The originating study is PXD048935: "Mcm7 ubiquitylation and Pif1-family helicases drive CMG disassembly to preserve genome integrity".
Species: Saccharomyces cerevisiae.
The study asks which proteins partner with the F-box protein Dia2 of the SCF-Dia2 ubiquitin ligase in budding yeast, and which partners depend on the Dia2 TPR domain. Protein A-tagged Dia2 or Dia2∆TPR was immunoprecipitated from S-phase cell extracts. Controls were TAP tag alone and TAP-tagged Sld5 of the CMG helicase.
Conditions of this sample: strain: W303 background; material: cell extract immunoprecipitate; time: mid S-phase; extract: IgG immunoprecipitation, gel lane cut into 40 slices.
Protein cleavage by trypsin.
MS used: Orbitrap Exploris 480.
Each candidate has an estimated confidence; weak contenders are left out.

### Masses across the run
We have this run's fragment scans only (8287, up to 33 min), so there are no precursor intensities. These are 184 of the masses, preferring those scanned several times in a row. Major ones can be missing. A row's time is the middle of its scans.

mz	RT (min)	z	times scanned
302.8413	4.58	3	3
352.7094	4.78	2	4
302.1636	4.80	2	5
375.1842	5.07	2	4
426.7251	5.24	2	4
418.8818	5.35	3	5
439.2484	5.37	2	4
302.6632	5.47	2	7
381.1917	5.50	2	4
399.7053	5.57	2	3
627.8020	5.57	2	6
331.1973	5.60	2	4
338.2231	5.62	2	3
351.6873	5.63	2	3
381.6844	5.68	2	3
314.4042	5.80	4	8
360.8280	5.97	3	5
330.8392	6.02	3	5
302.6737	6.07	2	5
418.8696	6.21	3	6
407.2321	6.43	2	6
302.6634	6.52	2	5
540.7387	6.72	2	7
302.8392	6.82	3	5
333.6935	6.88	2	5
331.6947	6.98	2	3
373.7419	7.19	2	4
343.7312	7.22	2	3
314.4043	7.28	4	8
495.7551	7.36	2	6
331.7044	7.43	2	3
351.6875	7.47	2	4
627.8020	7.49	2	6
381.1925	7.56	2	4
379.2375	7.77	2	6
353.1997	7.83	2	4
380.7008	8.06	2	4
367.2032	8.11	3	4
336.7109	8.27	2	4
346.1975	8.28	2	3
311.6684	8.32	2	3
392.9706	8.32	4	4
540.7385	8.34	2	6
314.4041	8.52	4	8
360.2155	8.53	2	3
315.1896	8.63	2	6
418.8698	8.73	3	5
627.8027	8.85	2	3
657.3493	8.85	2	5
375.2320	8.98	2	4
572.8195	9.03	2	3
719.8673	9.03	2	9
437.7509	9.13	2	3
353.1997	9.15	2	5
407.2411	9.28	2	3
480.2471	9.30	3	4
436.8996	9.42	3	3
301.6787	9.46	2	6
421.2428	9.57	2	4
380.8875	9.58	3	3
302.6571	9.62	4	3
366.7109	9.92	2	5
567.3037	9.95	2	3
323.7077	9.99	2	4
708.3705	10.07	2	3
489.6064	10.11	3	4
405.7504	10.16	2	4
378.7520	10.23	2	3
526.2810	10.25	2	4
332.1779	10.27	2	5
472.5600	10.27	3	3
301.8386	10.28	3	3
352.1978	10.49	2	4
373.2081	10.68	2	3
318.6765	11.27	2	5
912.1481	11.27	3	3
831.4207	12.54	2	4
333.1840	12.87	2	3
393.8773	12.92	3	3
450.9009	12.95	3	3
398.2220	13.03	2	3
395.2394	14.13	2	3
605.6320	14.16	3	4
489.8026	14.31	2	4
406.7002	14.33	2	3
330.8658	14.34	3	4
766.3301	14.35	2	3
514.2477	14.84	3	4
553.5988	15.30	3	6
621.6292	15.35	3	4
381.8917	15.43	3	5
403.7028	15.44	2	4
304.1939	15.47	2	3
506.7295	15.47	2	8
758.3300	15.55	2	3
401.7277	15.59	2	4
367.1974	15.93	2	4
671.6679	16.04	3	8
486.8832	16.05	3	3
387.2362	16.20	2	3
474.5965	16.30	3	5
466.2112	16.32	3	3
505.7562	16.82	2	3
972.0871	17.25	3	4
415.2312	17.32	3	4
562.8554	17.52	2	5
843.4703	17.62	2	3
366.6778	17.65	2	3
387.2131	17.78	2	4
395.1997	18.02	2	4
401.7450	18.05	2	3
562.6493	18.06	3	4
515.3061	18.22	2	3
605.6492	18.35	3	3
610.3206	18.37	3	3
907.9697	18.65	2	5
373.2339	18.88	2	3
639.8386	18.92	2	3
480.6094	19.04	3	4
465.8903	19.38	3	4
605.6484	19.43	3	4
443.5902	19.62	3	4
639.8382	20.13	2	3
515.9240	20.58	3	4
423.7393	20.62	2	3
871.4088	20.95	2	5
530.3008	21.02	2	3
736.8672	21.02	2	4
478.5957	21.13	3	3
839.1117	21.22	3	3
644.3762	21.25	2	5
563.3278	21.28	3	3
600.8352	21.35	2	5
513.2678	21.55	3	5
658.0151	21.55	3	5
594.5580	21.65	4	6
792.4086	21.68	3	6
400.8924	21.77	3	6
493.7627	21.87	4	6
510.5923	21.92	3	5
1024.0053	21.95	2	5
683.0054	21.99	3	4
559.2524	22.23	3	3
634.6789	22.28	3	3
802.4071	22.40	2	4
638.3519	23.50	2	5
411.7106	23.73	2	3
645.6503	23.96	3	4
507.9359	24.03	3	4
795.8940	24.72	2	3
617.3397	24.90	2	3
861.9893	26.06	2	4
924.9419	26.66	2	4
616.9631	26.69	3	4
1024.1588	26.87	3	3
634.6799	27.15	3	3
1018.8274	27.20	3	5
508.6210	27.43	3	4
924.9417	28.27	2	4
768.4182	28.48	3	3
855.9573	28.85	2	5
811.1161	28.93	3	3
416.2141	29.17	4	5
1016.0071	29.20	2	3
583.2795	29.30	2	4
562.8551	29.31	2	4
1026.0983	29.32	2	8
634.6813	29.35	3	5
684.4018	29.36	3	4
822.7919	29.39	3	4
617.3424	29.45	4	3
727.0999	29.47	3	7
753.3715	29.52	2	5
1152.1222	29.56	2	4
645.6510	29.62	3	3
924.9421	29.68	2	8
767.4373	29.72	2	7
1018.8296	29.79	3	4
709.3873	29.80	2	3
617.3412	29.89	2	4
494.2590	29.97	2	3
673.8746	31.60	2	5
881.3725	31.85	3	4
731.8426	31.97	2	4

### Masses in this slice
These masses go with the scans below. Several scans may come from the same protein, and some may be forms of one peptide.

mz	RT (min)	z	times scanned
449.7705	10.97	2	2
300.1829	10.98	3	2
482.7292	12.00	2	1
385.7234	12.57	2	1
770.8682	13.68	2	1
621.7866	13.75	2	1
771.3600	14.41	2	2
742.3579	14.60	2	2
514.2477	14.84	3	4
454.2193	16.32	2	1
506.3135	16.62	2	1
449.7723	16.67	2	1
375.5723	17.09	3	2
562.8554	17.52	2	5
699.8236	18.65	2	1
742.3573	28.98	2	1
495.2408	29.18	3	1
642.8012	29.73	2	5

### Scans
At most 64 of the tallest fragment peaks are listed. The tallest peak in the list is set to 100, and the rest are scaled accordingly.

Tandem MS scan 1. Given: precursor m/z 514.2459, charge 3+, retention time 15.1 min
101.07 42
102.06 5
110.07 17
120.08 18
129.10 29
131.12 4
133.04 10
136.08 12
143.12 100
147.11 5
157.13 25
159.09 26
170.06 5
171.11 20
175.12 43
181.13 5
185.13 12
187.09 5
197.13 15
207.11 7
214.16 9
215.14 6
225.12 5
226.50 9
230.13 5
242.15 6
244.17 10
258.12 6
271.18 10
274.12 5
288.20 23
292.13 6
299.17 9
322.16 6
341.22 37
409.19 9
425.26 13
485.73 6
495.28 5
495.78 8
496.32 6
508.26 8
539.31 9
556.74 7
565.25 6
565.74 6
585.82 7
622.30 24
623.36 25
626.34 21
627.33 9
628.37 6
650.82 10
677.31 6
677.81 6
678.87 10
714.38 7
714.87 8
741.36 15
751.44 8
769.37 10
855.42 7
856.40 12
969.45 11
Ranked matches:
  GLQLC[+57.0215]NNDSNHLR, probability 99%
Labelled peaks: {"a2": 143.12, "y1": 175.12, "immonium Q": 101.07, "y2": 288.20, "y5": 626.34, "b2": 171.11, "immonium H": 110.07, "y6": 741.36, "y3": 425.26, "y8": 969.45, "a3": 271.18, "immonium C(cam)": 133.04, "b3": 299.17, "y4": 539.31, "y7": 855.42, "y9-NH3 2+": 556.74, "y11-NH3 2+ 13C": 677.81, "y11-NH3 2+": 677.31, "y9 2+": 565.25}

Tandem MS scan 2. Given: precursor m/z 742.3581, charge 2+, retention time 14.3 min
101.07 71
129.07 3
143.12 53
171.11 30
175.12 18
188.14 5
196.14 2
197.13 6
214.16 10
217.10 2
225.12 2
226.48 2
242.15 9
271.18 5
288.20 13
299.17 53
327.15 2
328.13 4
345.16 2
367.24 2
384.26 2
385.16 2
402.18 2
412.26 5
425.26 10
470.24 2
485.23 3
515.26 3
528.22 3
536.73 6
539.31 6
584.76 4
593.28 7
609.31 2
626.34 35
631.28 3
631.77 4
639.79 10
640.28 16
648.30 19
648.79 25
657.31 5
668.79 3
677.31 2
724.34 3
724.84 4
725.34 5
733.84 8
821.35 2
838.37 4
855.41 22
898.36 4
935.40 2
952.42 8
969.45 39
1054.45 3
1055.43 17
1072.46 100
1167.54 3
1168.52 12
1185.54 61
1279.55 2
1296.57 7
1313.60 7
Relative to scan 1, this peptide measures about 57.01 Da lighter. The peaks in common include scan 1's b3, y1, y2, y3, y4, y5, y7 and y8. Shifted by that mass, divided by the ion's charge: scan 1's y9 2+ to 536.73.
Ranked matches:
  GLQLCNNDSNHLR, probability 99%
Labelled peaks: {"y9": 1072.46, "immonium Q": 101.07, "y10": 1185.54, "a2": 143.12, "b3": 299.17, "y8": 969.45, "y5": 626.34, "b2": 171.11, "y11-NH3 2+": 648.79, "y7": 855.41, "y11-H2O 2+": 648.30, "y1": 175.12, "y9-NH3": 1055.43, "y2": 288.20, "y10-NH3": 1168.52, "y3": 425.26, "int LQ-CO": 214.16, "int LQ": 242.15, "y8-NH3": 952.42, "precursor-NH3 2+": 733.84, "y11": 1313.60, "y11-NH3": 1296.57, "y10 2+": 593.28, "y4": 539.31, "y9 2+": 536.73, "b4": 412.26, "b7-H2O": 725.34, "a3": 271.18, "y11 2+": 657.31, "y10-NH3 2+": 584.76, "y9-NH3 2+": 528.22, "y8 2+": 485.23, "y10-H2O": 1167.54, "b5": 515.26, "y9-H2O": 1054.45, "y6-NH3": 724.34, "int QLC": 345.16, "y5-NH3": 609.31, "int LC": 217.10, "a4": 384.26}

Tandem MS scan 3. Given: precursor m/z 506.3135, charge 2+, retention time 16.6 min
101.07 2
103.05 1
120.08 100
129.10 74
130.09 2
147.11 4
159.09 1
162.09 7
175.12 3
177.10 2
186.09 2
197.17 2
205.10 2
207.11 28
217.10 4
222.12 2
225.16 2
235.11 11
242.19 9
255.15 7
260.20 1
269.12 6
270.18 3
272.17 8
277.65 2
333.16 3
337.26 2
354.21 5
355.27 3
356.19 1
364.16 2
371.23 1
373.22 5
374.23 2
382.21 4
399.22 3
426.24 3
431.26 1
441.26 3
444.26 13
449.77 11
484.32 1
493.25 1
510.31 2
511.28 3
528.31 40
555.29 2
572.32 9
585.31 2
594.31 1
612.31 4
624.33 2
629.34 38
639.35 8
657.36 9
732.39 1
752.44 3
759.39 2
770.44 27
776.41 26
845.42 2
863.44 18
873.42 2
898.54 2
Ranked matches:
  LKLEPGNIK, probability 99%
Labelled peaks: {"y1-H2O": 129.10, "y5": 528.31, "y7": 770.44, "y8 2+": 449.77, "b2": 242.19, "y6": 657.36, "y6-H2O": 639.35, "int PGN": 269.12, "int PGNI": 382.21, "y1": 147.11, "b3": 355.27, "b7": 752.44, "y8-NH3 2+": 441.26, "y5-NH3": 511.28, "b2-NH3": 225.16, "y8": 898.54, "b3-H2O": 337.26, "y1-NH3": 130.09, "y4": 431.26, "y2": 260.20, "int KLE": 371.23, "b4": 484.32}

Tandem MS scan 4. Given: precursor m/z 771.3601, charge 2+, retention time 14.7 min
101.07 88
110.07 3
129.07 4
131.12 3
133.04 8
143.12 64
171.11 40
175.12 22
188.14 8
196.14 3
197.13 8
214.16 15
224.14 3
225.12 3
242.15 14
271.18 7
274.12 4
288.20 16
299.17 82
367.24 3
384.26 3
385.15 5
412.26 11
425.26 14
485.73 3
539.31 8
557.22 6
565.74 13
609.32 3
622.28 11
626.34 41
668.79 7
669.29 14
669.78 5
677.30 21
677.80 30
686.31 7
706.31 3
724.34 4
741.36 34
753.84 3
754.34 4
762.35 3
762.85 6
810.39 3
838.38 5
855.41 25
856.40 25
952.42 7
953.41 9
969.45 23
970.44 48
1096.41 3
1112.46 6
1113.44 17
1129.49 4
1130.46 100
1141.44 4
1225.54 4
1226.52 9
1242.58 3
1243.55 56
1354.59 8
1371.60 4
Relative to scan 1, the neutral mass is about 0.99 Da heavier. Recurring here: that scan's b3, y1, y2, y3, y4, y5, y6 and y7. Moved by the same mass, divided by the ion's charge: scan 1's y8 to 970.44, y9 2+ to 565.74.
Ranked matches:
  GLQLC[+57.0215]N[+0.9840]NDSNHLR, probability 85%
  GLQLC[+57.0215]NN[+0.9840]DSNHLR, probability 15%
The fragments leave the site open.
Labelled peaks for the first candidate: {"y9": 1130.46, "immonium Q": 101.07, "b3": 299.17, "a2": 143.12, "y10": 1243.55, "y8": 970.44, "y5": 626.34, "b2": 171.11, "y6": 741.36, "y11-NH3 2+": 677.80, "y7": 855.41, "y1": 175.12, "y11-H2O 2+": 677.30, "y9-NH3": 1113.44, "y2": 288.20, "int LQ-CO": 214.16, "y3": 425.26, "int LQ": 242.15, "y9 2+": 565.74, "b4": 412.26, "y10 2+": 622.28, "y10-NH3": 1226.52, "y8-NH3": 953.41, "y4": 539.31, "y11-NH3": 1354.59, "immonium C(cam)": 133.04, "y8-H2O": 952.42, "y11 2+": 686.31, "a3": 271.18, "y9-H2O": 1112.46, "y9-NH3 2+": 557.22, "precursor-NH3 2+": 762.85, "y7-NH3": 838.38, "y11": 1371.60, "y6-NH3": 724.34, "int LC[+57.0215]": 274.12, "y10-H2O": 1225.54, "y5-NH3": 609.32, "immonium H": 110.07, "precursor-H2O 2+": 762.35, "a4": 384.26}

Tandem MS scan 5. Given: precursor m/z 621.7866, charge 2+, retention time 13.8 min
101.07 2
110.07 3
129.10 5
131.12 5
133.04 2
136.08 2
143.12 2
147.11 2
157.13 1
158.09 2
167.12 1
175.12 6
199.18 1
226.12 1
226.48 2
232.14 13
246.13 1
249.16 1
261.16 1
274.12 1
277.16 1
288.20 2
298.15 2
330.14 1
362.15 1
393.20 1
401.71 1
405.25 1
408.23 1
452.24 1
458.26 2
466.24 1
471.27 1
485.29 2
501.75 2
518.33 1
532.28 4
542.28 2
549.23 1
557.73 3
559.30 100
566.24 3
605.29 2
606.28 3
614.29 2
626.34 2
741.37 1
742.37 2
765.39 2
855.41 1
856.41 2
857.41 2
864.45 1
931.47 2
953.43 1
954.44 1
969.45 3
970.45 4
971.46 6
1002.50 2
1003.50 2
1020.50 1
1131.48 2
Against scan 2, this peptide measures about 241.14 Da lighter. Shared peaks include scan 2's y1, y2, y5, y7 and y8. Shifted by that mass: scan 2's b5 to 274.12 (b2 here).
Ranked matches:
  LC[+57.0215]NNDSNHLR, probability 90%
Labelled peaks: {"y1": 175.12, "y8 13C": 970.45, "immonium H": 110.07, "y8": 969.45, "y1-NH3": 158.09, "y5": 626.34, "immonium C(cam)": 133.04, "y2": 288.20, "b2": 274.12, "a2": 246.13, "y7": 855.41, "y6": 741.37, "y3-NH3": 408.23}

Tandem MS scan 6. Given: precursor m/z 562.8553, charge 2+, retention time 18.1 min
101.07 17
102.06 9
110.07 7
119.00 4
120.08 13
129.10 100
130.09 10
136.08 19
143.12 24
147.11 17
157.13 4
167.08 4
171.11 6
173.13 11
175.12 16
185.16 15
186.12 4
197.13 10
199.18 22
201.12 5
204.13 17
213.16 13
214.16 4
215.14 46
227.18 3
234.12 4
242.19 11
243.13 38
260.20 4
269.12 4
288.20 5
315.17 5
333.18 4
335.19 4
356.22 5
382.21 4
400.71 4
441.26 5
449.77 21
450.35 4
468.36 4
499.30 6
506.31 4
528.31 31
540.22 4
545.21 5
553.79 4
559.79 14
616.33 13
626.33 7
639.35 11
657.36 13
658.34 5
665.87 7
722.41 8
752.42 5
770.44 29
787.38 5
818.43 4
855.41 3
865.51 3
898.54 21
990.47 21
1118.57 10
Against scan 3, this peptide measures about 113.08 Da heavier. The peaks in common include that scan's y1, y2, y5, y6, y7, y8 and y8 2+. Shifted by that mass: scan 3's b3 to 468.36 (b4 here), b7 to 865.51 (b8 here).
Ranked matches:
  LLKLEPGNIK, probability 99%
Labelled peaks: {"y1-H2O": 129.10, "y5": 528.31, "y7": 770.44, "a2": 199.18, "y8 2+": 449.77, "y8": 898.54, "y1": 147.11, "y6": 657.36, "y6-H2O": 639.35, "y2-H2O": 242.19, "y1-NH3": 130.09, "immonium E": 102.06, "y8-NH3 2+": 441.26, "y7-H2O": 752.42, "int PGN": 269.12, "b4": 468.36, "int PGNI": 382.21, "y2": 260.20, "b4-H2O": 450.35, "y9 2+": 506.31, "b2": 227.18, "b8": 865.51}
Probably co-isolated: LEIVLKGDEKDLEGK, charge 3, m/z 562.65; its peaks: y2 204.13, b2 243.13, y3 333.18, b3 356.22, y9 990.47, y10 1118.57

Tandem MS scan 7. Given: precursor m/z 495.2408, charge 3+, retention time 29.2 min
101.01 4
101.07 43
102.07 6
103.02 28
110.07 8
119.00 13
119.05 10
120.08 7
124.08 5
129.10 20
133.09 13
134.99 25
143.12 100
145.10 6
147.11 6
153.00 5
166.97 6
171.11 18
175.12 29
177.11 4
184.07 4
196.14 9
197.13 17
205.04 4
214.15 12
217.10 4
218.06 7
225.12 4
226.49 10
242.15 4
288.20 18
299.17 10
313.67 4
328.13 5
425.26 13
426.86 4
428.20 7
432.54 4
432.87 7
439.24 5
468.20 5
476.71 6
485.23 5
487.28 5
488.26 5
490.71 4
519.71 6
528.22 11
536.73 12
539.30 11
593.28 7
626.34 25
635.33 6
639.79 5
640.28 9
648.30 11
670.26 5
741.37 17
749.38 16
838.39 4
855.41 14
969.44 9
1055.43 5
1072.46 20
Same neutral mass as scan 2, at another charge, but 15 min later. A modification may sit on another residue here, which would move the fragments between the two sites. The peaks in common include that scan's y1, y2, y3, y4, y5, y7, y8 and y8 2+.
Ranked matches:
  LQLC[+57.0215]NNDSNHLR, probability 99%
Labelled peaks: {"immonium Q": 101.07, "y1": 175.12, "y5": 626.34, "y2": 288.20, "y6": 741.37, "y7": 855.41, "y3": 425.26, "a2": 214.15, "y4": 539.30, "y8": 969.44, "immonium H": 110.07, "y7 2+": 428.20, "y8-NH3 2+": 476.71, "y8 2+": 485.23, "y5 2+": 313.67, "b2": 242.15, "b2-NH3": 225.12, "y7-NH3": 838.39}

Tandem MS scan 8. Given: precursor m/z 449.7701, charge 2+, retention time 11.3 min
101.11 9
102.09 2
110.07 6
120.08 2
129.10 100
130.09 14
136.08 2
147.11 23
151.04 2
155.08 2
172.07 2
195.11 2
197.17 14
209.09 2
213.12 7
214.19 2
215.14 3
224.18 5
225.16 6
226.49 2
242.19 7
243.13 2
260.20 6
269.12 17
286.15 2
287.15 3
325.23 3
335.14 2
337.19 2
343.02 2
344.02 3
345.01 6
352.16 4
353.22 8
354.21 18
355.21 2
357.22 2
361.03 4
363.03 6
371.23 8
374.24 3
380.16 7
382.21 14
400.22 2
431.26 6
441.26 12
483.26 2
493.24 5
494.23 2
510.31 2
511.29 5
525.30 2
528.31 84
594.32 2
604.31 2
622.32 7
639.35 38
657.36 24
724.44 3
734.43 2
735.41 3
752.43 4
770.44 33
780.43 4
Relative to scan 3, this peptide measures about 113.09 Da lighter. Shared peaks include scan 3's y1, y2, y4, y5, y6 and y7. Moved by the same mass: that scan's b3 to 242.19 (b2 here), b4 to 371.23 (b3 here), b7 to 639.35 (b6 here).
Ranked matches:
  KLEPGNIK, probability 99%
Labelled peaks: {"y1-H2O": 129.10, "y5": 528.31, "b6": 639.35, "y7": 770.44, "y6": 657.36, "y1": 147.11, "int PGN": 269.12, "y1-NH3": 130.09, "int PGNI": 382.21, "precursor-NH3 2+": 441.26, "a1": 101.11, "b3-H2O": 353.22, "b3": 371.23, "b6-NH3": 622.32, "b2": 242.19, "b2-NH3": 225.16, "y4": 431.26, "y2": 260.20, "b2-H2O": 224.18, "y5-NH3": 511.29, "b7": 752.43, "y3": 374.24, "a7": 724.44, "int LE-CO": 215.14, "int GN": 172.07, "a2": 214.19, "b5": 525.30, "y3-NH3": 357.22, "int LE": 243.13, "b7-H2O": 734.43, "int PG": 155.08}

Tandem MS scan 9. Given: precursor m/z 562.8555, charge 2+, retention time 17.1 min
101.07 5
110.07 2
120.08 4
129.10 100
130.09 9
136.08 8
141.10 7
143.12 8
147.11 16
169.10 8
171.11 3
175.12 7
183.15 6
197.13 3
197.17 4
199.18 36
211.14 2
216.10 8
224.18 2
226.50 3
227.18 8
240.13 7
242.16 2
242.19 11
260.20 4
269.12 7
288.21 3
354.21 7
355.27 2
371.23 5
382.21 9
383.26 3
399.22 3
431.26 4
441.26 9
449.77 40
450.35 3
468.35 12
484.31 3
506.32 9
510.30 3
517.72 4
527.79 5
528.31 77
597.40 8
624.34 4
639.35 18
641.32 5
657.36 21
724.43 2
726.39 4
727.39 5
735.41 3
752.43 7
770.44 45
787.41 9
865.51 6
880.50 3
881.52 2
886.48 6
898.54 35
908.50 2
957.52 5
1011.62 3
Same precursor as scan 6. Shared peaks include that scan's y1, y2, y5, y6, y7, y8, y8 2+ and y9 2+.
Ranked matches:
  LLKLEPGNIK, probability 99%
Labelled peaks: {"y1-H2O": 129.10, "y5": 528.31, "y7": 770.44, "y8 2+": 449.77, "a2": 199.18, "y8": 898.54, "y6": 657.36, "y6-H2O": 639.35, "y1": 147.11, "b4": 468.35, "y2-H2O": 242.19, "int PGNI": 382.21, "y9 2+": 506.32, "y8-NH3 2+": 441.26, "y1-NH3": 130.09, "b2": 227.18, "b5": 597.40, "int PGN": 269.12, "y7-H2O": 752.43, "b8": 865.51, "int KLE": 371.23, "y2": 260.20, "y4": 431.26, "b4-H2O": 450.35, "y9": 1011.62, "int LKLE": 484.31, "b3": 355.27}

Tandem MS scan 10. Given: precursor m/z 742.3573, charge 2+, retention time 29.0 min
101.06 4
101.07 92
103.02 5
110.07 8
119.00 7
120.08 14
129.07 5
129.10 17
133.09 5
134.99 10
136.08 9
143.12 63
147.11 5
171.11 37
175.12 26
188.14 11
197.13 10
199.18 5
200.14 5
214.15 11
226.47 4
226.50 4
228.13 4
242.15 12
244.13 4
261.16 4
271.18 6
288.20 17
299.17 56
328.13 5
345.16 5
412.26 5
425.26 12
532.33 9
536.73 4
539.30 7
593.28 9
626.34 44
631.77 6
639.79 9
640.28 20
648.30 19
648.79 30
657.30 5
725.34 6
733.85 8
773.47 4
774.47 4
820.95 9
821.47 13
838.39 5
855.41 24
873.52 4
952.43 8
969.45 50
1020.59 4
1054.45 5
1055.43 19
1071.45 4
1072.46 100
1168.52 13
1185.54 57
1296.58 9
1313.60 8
Same precursor as scan 2, but 15 min later. Shared peaks include scan 2's y7, y8, y9, y9 2+, y10, y10 2+, y11 and y11 2+.
Ranked matches:
  GLQLCNNDSNHLR, probability 99%
Labelled peaks: {"y9": 1072.46, "immonium Q": 101.07, "a2": 143.12, "y10": 1185.54, "b3": 299.17, "y8": 969.45, "y5": 626.34, "b2": 171.11, "y11-NH3 2+": 648.79, "y1": 175.12, "y7": 855.41, "y11-H2O 2+": 648.30, "y9-NH3": 1055.43, "y2": 288.20, "y10-NH3": 1168.52, "int LQ": 242.15, "y3": 425.26, "int LQ-CO": 214.15, "y11-NH3": 1296.58, "y10 2+": 593.28, "y8-NH3": 952.43, "immonium H": 110.07, "precursor-NH3 2+": 733.85, "y11": 1313.60, "y4": 539.30, "b7-H2O": 725.34, "a3": 271.18, "y9-H2O": 1054.45, "int QLC": 345.16, "b4": 412.26, "y7-NH3": 838.39, "y11 2+": 657.30, "y9 2+": 536.73}

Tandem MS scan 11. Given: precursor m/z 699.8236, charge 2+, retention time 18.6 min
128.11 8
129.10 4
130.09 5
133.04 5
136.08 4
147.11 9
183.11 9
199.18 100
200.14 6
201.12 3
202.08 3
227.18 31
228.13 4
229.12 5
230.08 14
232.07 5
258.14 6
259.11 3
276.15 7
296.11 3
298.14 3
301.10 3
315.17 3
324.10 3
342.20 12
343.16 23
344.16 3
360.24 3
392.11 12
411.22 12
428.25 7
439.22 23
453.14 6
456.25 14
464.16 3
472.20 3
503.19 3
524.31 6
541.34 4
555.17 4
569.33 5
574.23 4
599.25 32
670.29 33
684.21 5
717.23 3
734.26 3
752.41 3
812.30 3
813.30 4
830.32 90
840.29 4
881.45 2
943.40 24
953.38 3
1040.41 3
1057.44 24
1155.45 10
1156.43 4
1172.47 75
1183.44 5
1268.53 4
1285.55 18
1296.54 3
Ranked matches:
  ILDNIC[+57.0215]AC[+57.0215]YEK, probability 99%
Labelled peaks: {"a2": 199.18, "y6": 830.32, "y9": 1172.47, "y5": 670.29, "y4": 599.25, "b2": 227.18, "y8": 1057.44, "y7": 943.40, "y3": 439.22, "int LDN": 343.16, "y10": 1285.55, "b4": 456.25, "int DN": 230.08, "b3": 342.20, "int C[+57.0215]AC[+57.0215]": 392.11, "y9-NH3": 1155.45, "y1": 147.11, "a4": 428.25, "y2": 276.15, "y2-H2O": 258.14, "int NI-CO": 200.14, "int C[+57.0215]YE": 453.14, "int LD": 229.12, "int C[+57.0215]A": 232.07, "b5": 569.33, "y1-NH3": 130.09, "immonium C(cam)": 133.04, "y1-H2O": 129.10, "y6-NH3": 813.30, "y10-NH3": 1268.53, "int C[+57.0215]AC[+57.0215]Y": 555.17, "int NI": 228.13, "immonium Y": 136.08, "a5": 541.34, "int DNIC[+57.0215]": 503.19, "y7 2+": 472.20, "int LD-CO": 201.12, "y8-NH3": 1040.41, "int C[+57.0215]Y-CO": 296.11, "y6-H2O": 812.30, "int C[+57.0215]Y": 324.10, "int DN-CO": 202.08}

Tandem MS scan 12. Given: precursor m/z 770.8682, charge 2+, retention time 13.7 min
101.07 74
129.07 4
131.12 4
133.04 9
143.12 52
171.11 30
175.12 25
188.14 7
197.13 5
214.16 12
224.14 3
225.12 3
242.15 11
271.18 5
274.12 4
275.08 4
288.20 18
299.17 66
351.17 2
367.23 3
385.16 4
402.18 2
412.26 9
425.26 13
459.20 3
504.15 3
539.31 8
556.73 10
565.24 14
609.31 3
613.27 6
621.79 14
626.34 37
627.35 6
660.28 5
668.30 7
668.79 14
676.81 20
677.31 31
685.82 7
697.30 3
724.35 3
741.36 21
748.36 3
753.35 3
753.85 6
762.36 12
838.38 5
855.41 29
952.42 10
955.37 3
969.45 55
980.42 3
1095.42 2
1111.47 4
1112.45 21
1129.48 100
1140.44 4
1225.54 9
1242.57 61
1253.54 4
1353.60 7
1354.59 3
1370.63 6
Same neutral mass as scan 1, at another charge. Shared peaks include that scan's y2, y3, y4, y5, y6, y7, y8 and y9 2+.
Ranked matches:
  GLQLC[+57.0215]NNDSNHLR, probability 99%
Labelled peaks: {"y9": 1129.48, "immonium Q": 101.07, "b3": 299.17, "y10": 1242.57, "y8": 969.45, "a2": 143.12, "y5": 626.34, "y11-NH3 2+": 677.31, "b2": 171.11, "y7": 855.41, "y1": 175.12, "y9-NH3": 1112.45, "y6": 741.36, "y11-H2O 2+": 676.81, "y2": 288.20, "y9 2+": 565.24, "y10 2+": 621.79, "y3": 425.26, "precursor-NH3 2+": 762.36, "int LQ-CO": 214.16, "int LQ": 242.15, "y9-NH3 2+": 556.73, "y8-NH3": 952.42, "y10-NH3": 1225.54, "b4": 412.26, "immonium C(cam)": 133.04, "y4": 539.31, "y11 2+": 685.82, "y11-NH3": 1353.60, "y11": 1370.63, "y10-NH3 2+": 613.27, "a3": 271.18, "y7-NH3": 838.38, "y9-H2O": 1111.47, "int LC[+57.0215]": 274.12, "b11": 1253.54, "int C[+57.0215]N": 275.08, "int C[+57.0215]NND": 504.15, "y5-NH3": 609.31, "int QLC[+57.0215]": 402.18}

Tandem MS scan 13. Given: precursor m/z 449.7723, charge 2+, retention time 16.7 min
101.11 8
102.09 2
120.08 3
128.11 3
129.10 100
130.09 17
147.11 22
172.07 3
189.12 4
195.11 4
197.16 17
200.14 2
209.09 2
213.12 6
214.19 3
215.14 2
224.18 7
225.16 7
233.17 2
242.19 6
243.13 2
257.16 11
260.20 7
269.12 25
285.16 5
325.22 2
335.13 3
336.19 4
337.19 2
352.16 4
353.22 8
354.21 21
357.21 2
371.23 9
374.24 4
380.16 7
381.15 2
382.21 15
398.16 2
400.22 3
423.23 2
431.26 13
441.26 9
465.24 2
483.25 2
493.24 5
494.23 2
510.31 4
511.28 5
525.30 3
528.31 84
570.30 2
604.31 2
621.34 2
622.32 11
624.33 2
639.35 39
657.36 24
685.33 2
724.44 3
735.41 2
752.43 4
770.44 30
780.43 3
Same precursor as scan 8, but 5 min later. Shared peaks include that scan's b7, y1, y2, y3, y4, y5, y6 and y7.
Ranked matches:
  KLEPGNIK, probability 99%
Labelled peaks: {"y1-H2O": 129.10, "y5": 528.31, "b6": 639.35, "y7": 770.44, "int PGN": 269.12, "y6": 657.36, "y1": 147.11, "y1-NH3": 130.09, "int PGNI": 382.21, "y4": 431.26, "b6-NH3": 622.32, "precursor-NH3 2+": 441.26, "b3": 371.23, "a1": 101.11, "b3-H2O": 353.22, "b2-H2O": 224.18, "b2-NH3": 225.16, "y2": 260.20, "b2": 242.19, "b7": 752.43, "y3": 374.24, "a7": 724.44, "a2": 214.19, "int GN": 172.07, "b5": 525.30, "b7-NH3": 735.41, "int LE": 243.13, "b6-H2O": 621.34, "y3-NH3": 357.21, "int LE-CO": 215.14}

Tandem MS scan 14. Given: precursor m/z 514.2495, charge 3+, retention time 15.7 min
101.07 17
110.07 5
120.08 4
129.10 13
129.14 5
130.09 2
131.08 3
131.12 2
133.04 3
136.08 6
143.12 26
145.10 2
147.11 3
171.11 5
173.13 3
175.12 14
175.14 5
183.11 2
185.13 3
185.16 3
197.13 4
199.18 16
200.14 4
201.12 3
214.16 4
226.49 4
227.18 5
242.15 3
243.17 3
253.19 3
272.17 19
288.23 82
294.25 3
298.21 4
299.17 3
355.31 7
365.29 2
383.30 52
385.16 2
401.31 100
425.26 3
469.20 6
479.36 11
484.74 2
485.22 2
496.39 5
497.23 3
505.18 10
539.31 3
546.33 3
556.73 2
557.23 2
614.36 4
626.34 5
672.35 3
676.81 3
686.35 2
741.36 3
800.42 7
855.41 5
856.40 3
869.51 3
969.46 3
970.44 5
Same neutral mass as scan 12, in a different charge state, but 2 min later. Recurring here: that scan's b3, y1, y3, y4, y5, y6, y7 and y8.
Ranked matches:
  GLQLC[+57.0215]NNDSNHLR, probability 99%
Labelled peaks: {"a2": 143.12, "immonium Q": 101.07, "y1": 175.12, "b2": 171.11, "immonium H": 110.07, "y7": 855.41, "y5": 626.34, "b3": 299.17, "y3": 425.26, "y6": 741.36, "y11-H2O 2+": 676.81, "y4": 539.31, "y8": 969.46, "immonium C(cam)": 133.04, "y8 2+": 485.22, "y9-NH3 2+ 13C": 557.23, "y9-NH3 2+": 556.73}

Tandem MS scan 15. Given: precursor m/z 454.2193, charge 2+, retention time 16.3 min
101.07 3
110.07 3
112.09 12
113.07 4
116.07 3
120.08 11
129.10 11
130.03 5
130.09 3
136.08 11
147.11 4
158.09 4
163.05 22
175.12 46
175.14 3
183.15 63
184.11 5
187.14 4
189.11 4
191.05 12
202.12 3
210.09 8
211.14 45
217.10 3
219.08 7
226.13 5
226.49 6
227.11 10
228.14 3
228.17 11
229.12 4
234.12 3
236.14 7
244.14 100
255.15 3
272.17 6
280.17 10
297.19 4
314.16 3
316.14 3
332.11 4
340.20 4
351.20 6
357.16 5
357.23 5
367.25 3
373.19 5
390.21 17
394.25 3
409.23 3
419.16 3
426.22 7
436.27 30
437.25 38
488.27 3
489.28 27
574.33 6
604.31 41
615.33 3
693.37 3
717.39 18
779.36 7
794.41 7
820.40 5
Ranked matches:
  SCLDVSQR, probability 99%
Labelled peaks: {"y1": 175.12, "y5": 604.31, "y4": 489.28, "a2": 163.05, "y6": 717.39, "y3": 390.21, "immonium R-NH3": 112.09, "b2": 191.05, "y4-H2O 2+": 236.14, "y7": 820.40, "y3-NH3": 373.19, "y1-NH3": 158.09, "b4": 419.16, "immonium Q": 101.07}

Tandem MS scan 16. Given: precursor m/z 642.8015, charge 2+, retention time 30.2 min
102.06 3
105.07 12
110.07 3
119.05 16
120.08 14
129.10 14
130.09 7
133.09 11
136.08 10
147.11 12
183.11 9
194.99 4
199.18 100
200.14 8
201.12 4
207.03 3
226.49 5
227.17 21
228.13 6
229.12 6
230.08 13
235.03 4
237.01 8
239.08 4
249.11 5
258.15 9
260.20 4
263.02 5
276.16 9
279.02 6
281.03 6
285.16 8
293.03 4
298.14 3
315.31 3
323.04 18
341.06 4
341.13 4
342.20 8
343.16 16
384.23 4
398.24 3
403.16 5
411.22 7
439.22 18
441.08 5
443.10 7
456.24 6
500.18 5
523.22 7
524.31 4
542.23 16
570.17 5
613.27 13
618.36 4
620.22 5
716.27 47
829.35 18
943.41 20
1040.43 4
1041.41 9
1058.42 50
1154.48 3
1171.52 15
Against scan 11, this peptide measures about 114.04 Da lighter. The peaks in common include that scan's b2, b3, b4, y1, y2 and y3. Moved by the same mass: that scan's y6 to 716.27, y7 to 829.35, y8 to 943.41, y9 to 1058.42, y10 to 1171.52.
Ranked matches:
  ILDNICACYEK, probability 99%
Labelled peaks: {"a2": 199.18, "y9": 1058.42, "y6": 716.27, "b2": 227.17, "y8": 943.41, "y3": 439.22, "y7": 829.35, "y4": 542.23, "y10": 1171.52, "y1-H2O": 129.10, "int DN": 230.08, "y5": 613.27, "y1": 147.11, "immonium Y": 136.08, "y2": 276.16, "y9-NH3": 1041.41, "y2-H2O": 258.15, "b3": 342.20, "int NI-CO": 200.14, "y1-NH3": 130.09, "int NI": 228.13, "b4": 456.24, "int LD": 229.12, "int LD-CO": 201.12, "y9-H2O": 1040.43, "immonium E": 102.06, "y10-NH3": 1154.48}

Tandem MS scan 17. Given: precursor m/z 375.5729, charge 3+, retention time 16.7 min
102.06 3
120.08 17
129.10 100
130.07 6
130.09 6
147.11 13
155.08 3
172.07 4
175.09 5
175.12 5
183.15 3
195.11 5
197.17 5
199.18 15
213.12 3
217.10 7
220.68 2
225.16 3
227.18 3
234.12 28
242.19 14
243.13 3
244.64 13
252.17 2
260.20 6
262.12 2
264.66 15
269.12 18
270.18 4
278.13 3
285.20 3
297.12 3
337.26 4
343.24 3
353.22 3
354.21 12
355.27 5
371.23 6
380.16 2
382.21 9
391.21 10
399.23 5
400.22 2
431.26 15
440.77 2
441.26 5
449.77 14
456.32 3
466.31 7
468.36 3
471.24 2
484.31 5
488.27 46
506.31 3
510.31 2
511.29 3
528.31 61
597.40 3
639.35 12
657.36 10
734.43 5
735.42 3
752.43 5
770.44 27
The same neutral mass as scan 9, in a different charge state and at about the same time. The peaks in common include scan 9's y1, y2, y4, y5, y6, y7, y8 2+ and y9 2+.
Ranked matches:
  LLKLEPGNIK, probability 99%
Labelled peaks: {"y1-H2O": 129.10, "y5": 528.31, "y7": 770.44, "int PGN": 269.12, "a2": 199.18, "y5 2+": 264.66, "y4": 431.26, "y2-H2O": 242.19, "y8 2+": 449.77, "y1": 147.11, "y6-H2O": 639.35, "y6": 657.36, "int PGNI": 382.21, "y1-NH3": 130.09, "int KLE": 371.23, "y2": 260.20, "int LKLE": 484.31, "y7-H2O": 752.43, "y8-NH3 2+": 441.26, "b3": 355.27, "b3-H2O": 337.26, "b5": 597.40, "y9 2+": 506.31, "immonium E": 102.06, "y5-NH3": 511.29, "b4": 468.36, "b2": 227.18, "int KLE-H2O": 353.22, "y8-H2O 2+": 440.77}

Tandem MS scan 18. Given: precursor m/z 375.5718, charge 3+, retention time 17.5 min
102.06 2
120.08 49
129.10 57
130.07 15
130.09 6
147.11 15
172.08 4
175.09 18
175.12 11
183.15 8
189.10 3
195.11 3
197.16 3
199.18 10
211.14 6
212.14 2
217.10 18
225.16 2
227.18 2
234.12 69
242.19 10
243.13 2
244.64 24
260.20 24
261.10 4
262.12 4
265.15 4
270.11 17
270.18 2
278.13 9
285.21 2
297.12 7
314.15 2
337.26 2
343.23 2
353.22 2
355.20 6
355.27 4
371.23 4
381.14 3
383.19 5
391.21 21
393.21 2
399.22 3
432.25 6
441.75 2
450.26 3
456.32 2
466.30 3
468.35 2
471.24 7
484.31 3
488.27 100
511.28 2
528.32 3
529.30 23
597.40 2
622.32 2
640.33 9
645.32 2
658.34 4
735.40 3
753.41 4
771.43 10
The same neutral mass as scan 6, at another charge. Shared peaks include scan 6's b2, b4, y1, y2 and y5.
Ranked matches:
  LLKLEPGNIK, probability 90%
Labelled peaks: {"y1-H2O": 129.10, "y2": 260.20, "y1": 147.11, "a2": 199.18, "y2-H2O": 242.19, "y6-NH3": 640.33, "y1-NH3": 130.09, "y7-NH3": 753.41, "b3": 355.27, "y5": 528.32, "b5": 597.40, "b3-H2O": 337.26, "b4": 468.35, "y5-NH3": 511.28, "b2": 227.18, "immonium E": 102.06}

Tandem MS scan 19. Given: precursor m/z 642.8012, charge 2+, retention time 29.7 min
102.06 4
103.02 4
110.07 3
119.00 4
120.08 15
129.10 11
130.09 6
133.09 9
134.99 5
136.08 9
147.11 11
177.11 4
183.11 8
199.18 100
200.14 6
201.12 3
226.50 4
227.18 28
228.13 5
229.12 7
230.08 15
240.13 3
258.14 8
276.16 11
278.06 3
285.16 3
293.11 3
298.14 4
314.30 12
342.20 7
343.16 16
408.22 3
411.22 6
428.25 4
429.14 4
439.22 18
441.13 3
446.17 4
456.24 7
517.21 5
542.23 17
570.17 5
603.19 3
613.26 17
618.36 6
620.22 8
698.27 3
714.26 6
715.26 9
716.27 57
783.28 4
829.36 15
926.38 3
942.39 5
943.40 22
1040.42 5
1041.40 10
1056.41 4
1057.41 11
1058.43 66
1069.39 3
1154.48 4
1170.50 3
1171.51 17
The same precursor as scan 16 and at about the same time. The peaks in common include that scan's y3, y4, y5, y6, y7, y8, y9 and y10.
Ranked matches:
  ILDNICACYEK, probability 99%
Labelled peaks: {"a2": 199.18, "y9": 1058.43, "y6": 716.27, "b2": 227.18, "y8": 943.40, "y3": 439.22, "y10": 1171.51, "y5": 613.26, "y4": 542.23, "int LDN": 343.16, "int DN": 230.08, "y7": 829.36, "y1": 147.11, "y1-H2O": 129.10, "y2": 276.16, "y9-NH3": 1041.40, "immonium Y": 136.08, "y2-H2O": 258.14, "b4": 456.24, "int LD": 229.12, "b3": 342.20, "int NI-CO": 200.14, "y1-NH3": 130.09, "y9-H2O": 1040.42, "int NI": 228.13, "int DNIC": 446.17, "immonium E": 102.06, "y10-NH3": 1154.48, "a4": 428.25, "int LD-CO": 201.12, "y6-H2O": 698.27, "y8-NH3": 926.38, "int CACY": 441.13, "int YE": 293.11, "int CAC": 278.06}

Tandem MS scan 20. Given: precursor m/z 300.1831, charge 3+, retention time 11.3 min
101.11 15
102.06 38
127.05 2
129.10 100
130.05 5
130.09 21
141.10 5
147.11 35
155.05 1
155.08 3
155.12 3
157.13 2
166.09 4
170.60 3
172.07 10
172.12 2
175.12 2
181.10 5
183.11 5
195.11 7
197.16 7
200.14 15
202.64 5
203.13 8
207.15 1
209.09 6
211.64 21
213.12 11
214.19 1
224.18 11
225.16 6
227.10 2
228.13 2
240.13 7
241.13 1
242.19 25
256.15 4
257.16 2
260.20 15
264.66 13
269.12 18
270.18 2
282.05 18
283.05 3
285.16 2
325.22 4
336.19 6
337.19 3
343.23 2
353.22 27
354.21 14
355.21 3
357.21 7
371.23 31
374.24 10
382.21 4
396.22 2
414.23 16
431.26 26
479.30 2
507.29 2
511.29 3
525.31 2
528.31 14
The same neutral mass as scan 8, in a different charge state and at about the same time. Recurring here: that scan's b2, b3, b5, y1, y2, y3, y4 and y5.
Ranked matches:
  KLEPGNIK, probability 99%
Labelled peaks: {"y1-H2O": 129.10, "immonium E": 102.06, "y1": 147.11, "b3": 371.23, "b3-H2O": 353.22, "y4": 431.26, "b2": 242.19, "y1-NH3": 130.09, "int PGN": 269.12, "y4-NH3": 414.23, "int NI-CO": 200.14, "y2": 260.20, "a1": 101.11, "y5": 528.31, "y5 2+": 264.66, "b2-H2O": 224.18, "int GN": 172.07, "y3": 374.24, "y3-NH3": 357.21, "int EP-H2O": 209.09, "b2-NH3": 225.16, "int PGNI": 382.21, "y5-NH3 2+": 256.15, "int PG": 155.08, "y5-NH3": 511.29, "b5-H2O": 507.29, "int NI": 228.13, "b5": 525.31, "int GNI": 285.16, "a3": 343.23, "int EP": 227.10, "a2": 214.19}

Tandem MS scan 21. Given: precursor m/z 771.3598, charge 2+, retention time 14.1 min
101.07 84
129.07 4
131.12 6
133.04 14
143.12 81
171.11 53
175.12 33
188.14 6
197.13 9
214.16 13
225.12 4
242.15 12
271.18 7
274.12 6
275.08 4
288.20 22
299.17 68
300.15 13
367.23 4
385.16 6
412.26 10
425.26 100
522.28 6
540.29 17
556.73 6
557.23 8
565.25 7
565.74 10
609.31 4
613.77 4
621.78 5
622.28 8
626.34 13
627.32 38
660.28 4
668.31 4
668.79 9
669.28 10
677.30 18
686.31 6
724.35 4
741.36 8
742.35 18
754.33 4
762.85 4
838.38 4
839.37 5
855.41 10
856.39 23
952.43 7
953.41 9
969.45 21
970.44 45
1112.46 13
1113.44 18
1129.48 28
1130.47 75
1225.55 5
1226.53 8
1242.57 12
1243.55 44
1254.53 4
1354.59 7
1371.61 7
The same precursor as scan 4. A modification may sit on another residue here, which would move the fragments between the two sites. Recurring here: scan 4's y3, y8, y9, y9 2+, y10, y10 2+, y11 and y11 2+.
Ranked matches:
  GLQLC[+57.0215]NNDSN[+0.9840]HLR, probability 98%
Labelled peaks: {"y3": 425.26, "immonium Q": 101.07, "a2": 143.12, "y9": 1130.47, "b3": 299.17, "b2": 171.11, "y8": 970.44, "y10": 1243.55, "y5": 627.32, "y1": 175.12, "y7": 856.39, "y2": 288.20, "y6": 742.35, "y11-H2O 2+": 677.30, "y9-NH3": 1113.44, "y4": 540.29, "immonium C(cam)": 133.04, "y9-H2O": 1112.46, "int LQ-CO": 214.16, "int LQ": 242.15, "b4": 412.26, "y9 2+": 565.74, "y8-NH3": 953.41, "y10-NH3": 1226.53, "y10 2+": 622.28, "y9-NH3 2+": 557.23, "y8-H2O": 952.43, "a3": 271.18, "y11": 1371.61, "y11-NH3": 1354.59, "y11 2+": 686.31, "int LC[+57.0215]": 274.12, "y9-H2O 2+": 556.73, "y4-H2O": 522.28, "y7-NH3": 839.37, "y10-H2O": 1225.55, "precursor-NH3 2+": 762.85, "y6-H2O": 724.35, "y10-NH3 2+": 613.77, "int C[+57.0215]N": 275.08, "y5-H2O": 609.31, "y7-H2O": 838.38}

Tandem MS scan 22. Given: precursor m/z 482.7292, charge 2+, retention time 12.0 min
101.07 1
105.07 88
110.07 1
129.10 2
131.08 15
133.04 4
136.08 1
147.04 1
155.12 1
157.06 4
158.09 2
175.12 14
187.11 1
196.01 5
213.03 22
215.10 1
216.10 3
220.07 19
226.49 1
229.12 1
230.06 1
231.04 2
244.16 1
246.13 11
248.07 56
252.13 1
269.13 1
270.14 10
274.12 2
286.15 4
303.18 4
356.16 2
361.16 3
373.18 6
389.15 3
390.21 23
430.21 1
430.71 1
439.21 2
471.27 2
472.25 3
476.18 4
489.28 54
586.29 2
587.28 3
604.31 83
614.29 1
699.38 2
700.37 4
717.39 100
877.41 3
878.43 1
Compared with scan 15, this peptide measures about 57.02 Da heavier. The peaks in common include scan 15's y1, y3, y4, y5 and y6. Shifted by that mass: that scan's b2 to 248.07, b4 to 476.18, y7 to 877.41.
Ranked matches:
  SC[+57.0215]LDVSQR, probability 99%
Labelled peaks: {"y6": 717.39, "y5": 604.31, "b2": 248.07, "y4": 489.28, "y3": 390.21, "a2": 220.07, "y1": 175.12, "int C[+57.0215]L-CO": 246.13, "y3-NH3": 373.18, "y2-NH3": 286.15, "b4": 476.18, "immonium C(cam)": 133.04, "y2": 303.18, "int C[+57.0215]LD": 389.15, "y5-NH3": 587.28, "int SQ": 216.10, "y4-NH3": 472.25, "y7": 877.41, "b3": 361.16, "int C[+57.0215]L": 274.12, "y7 2+": 439.21, "y6-H2O": 699.38, "y5-H2O": 586.29, "y1-NH3": 158.09, "y4-H2O": 471.27, "y7-H2O 2+ 13C": 430.71, "immonium Q": 101.07, "y7-H2O 2+": 430.21, "int VS": 187.11, "b2-H2O": 230.06, "int DV": 215.10}

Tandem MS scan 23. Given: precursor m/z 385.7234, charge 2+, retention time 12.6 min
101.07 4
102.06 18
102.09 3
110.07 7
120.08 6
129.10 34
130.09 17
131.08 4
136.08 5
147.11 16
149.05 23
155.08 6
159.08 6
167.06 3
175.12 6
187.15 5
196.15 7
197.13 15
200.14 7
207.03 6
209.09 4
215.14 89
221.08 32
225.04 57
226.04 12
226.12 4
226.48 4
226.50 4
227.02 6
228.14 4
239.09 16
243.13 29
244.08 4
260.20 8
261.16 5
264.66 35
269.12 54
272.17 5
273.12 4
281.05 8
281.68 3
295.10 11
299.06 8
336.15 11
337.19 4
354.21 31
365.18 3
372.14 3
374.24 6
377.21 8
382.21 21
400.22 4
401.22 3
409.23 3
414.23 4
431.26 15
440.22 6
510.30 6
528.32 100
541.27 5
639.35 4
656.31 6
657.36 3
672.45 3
Compared with scan 8, the neutral mass is about 128.09 Da lighter. The peaks in common include that scan's y1, y2, y3, y4, y5 and y6. Shifted by that mass: scan 8's b3 to 243.13 (b2 here).
Ranked matches:
  LEPGNIK, probability 98%
Labelled peaks: {"y5": 528.32, "a2": 215.14, "int PGN": 269.12, "y5 2+": 264.66, "y1-H2O": 129.10, "b2": 243.13, "int PGNI": 382.21, "immonium E": 102.06, "y1-NH3": 130.09, "y1": 147.11, "y4": 431.26, "precursor-NH3 2+": 377.21, "y2": 260.20, "y3": 374.24, "y4-NH3": 414.23, "y6-H2O": 639.35, "y6": 657.36}

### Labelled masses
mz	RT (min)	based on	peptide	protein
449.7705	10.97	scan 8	KLEPGNIK	DIA2
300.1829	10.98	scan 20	KLEPGNIK	DIA2
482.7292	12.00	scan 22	SC[+57.0215]LDVSQR	DIA2
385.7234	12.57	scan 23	LEPGNIK	DIA2
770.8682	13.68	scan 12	GLQLC[+57.0215]NNDSNHLR	DIA2
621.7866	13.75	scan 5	LC[+57.0215]NNDSNHLR	DIA2
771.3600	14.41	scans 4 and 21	GLQLC[+57.0215]NNDSN[+0.9840]HLR	DIA2
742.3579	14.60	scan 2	GLQLCNNDSNHLR	DIA2
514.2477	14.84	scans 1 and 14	GLQLC[+57.0215]NNDSNHLR	DIA2
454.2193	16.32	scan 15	SCLDVSQR	DIA2
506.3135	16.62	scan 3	LKLEPGNIK	DIA2
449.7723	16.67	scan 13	KLEPGNIK	DIA2
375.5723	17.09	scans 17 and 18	LLKLEPGNIK	DIA2
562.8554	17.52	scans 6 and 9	LLKLEPGNIK	DIA2
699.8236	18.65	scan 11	ILDNIC[+57.0215]AC[+57.0215]YEK	DIA2
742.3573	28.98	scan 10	GLQLCNNDSNHLR	DIA2
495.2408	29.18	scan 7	LQLC[+57.0215]NNDSNHLR	DIA2
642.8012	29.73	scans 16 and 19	ILDNICACYEK	DIA2

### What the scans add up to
- Scans 1, 2, 3, 4, 5, 6, 7, 8, 9, 10, 11, 12, 13, 14, 15, 16, 17, 18, 19, 20, 21, 22 and 23: 9 peptides of Protein DIA2 (DIA2, Q08496). These scans cover residues 80-90, 96-113 and 138-150 of its 732 residues.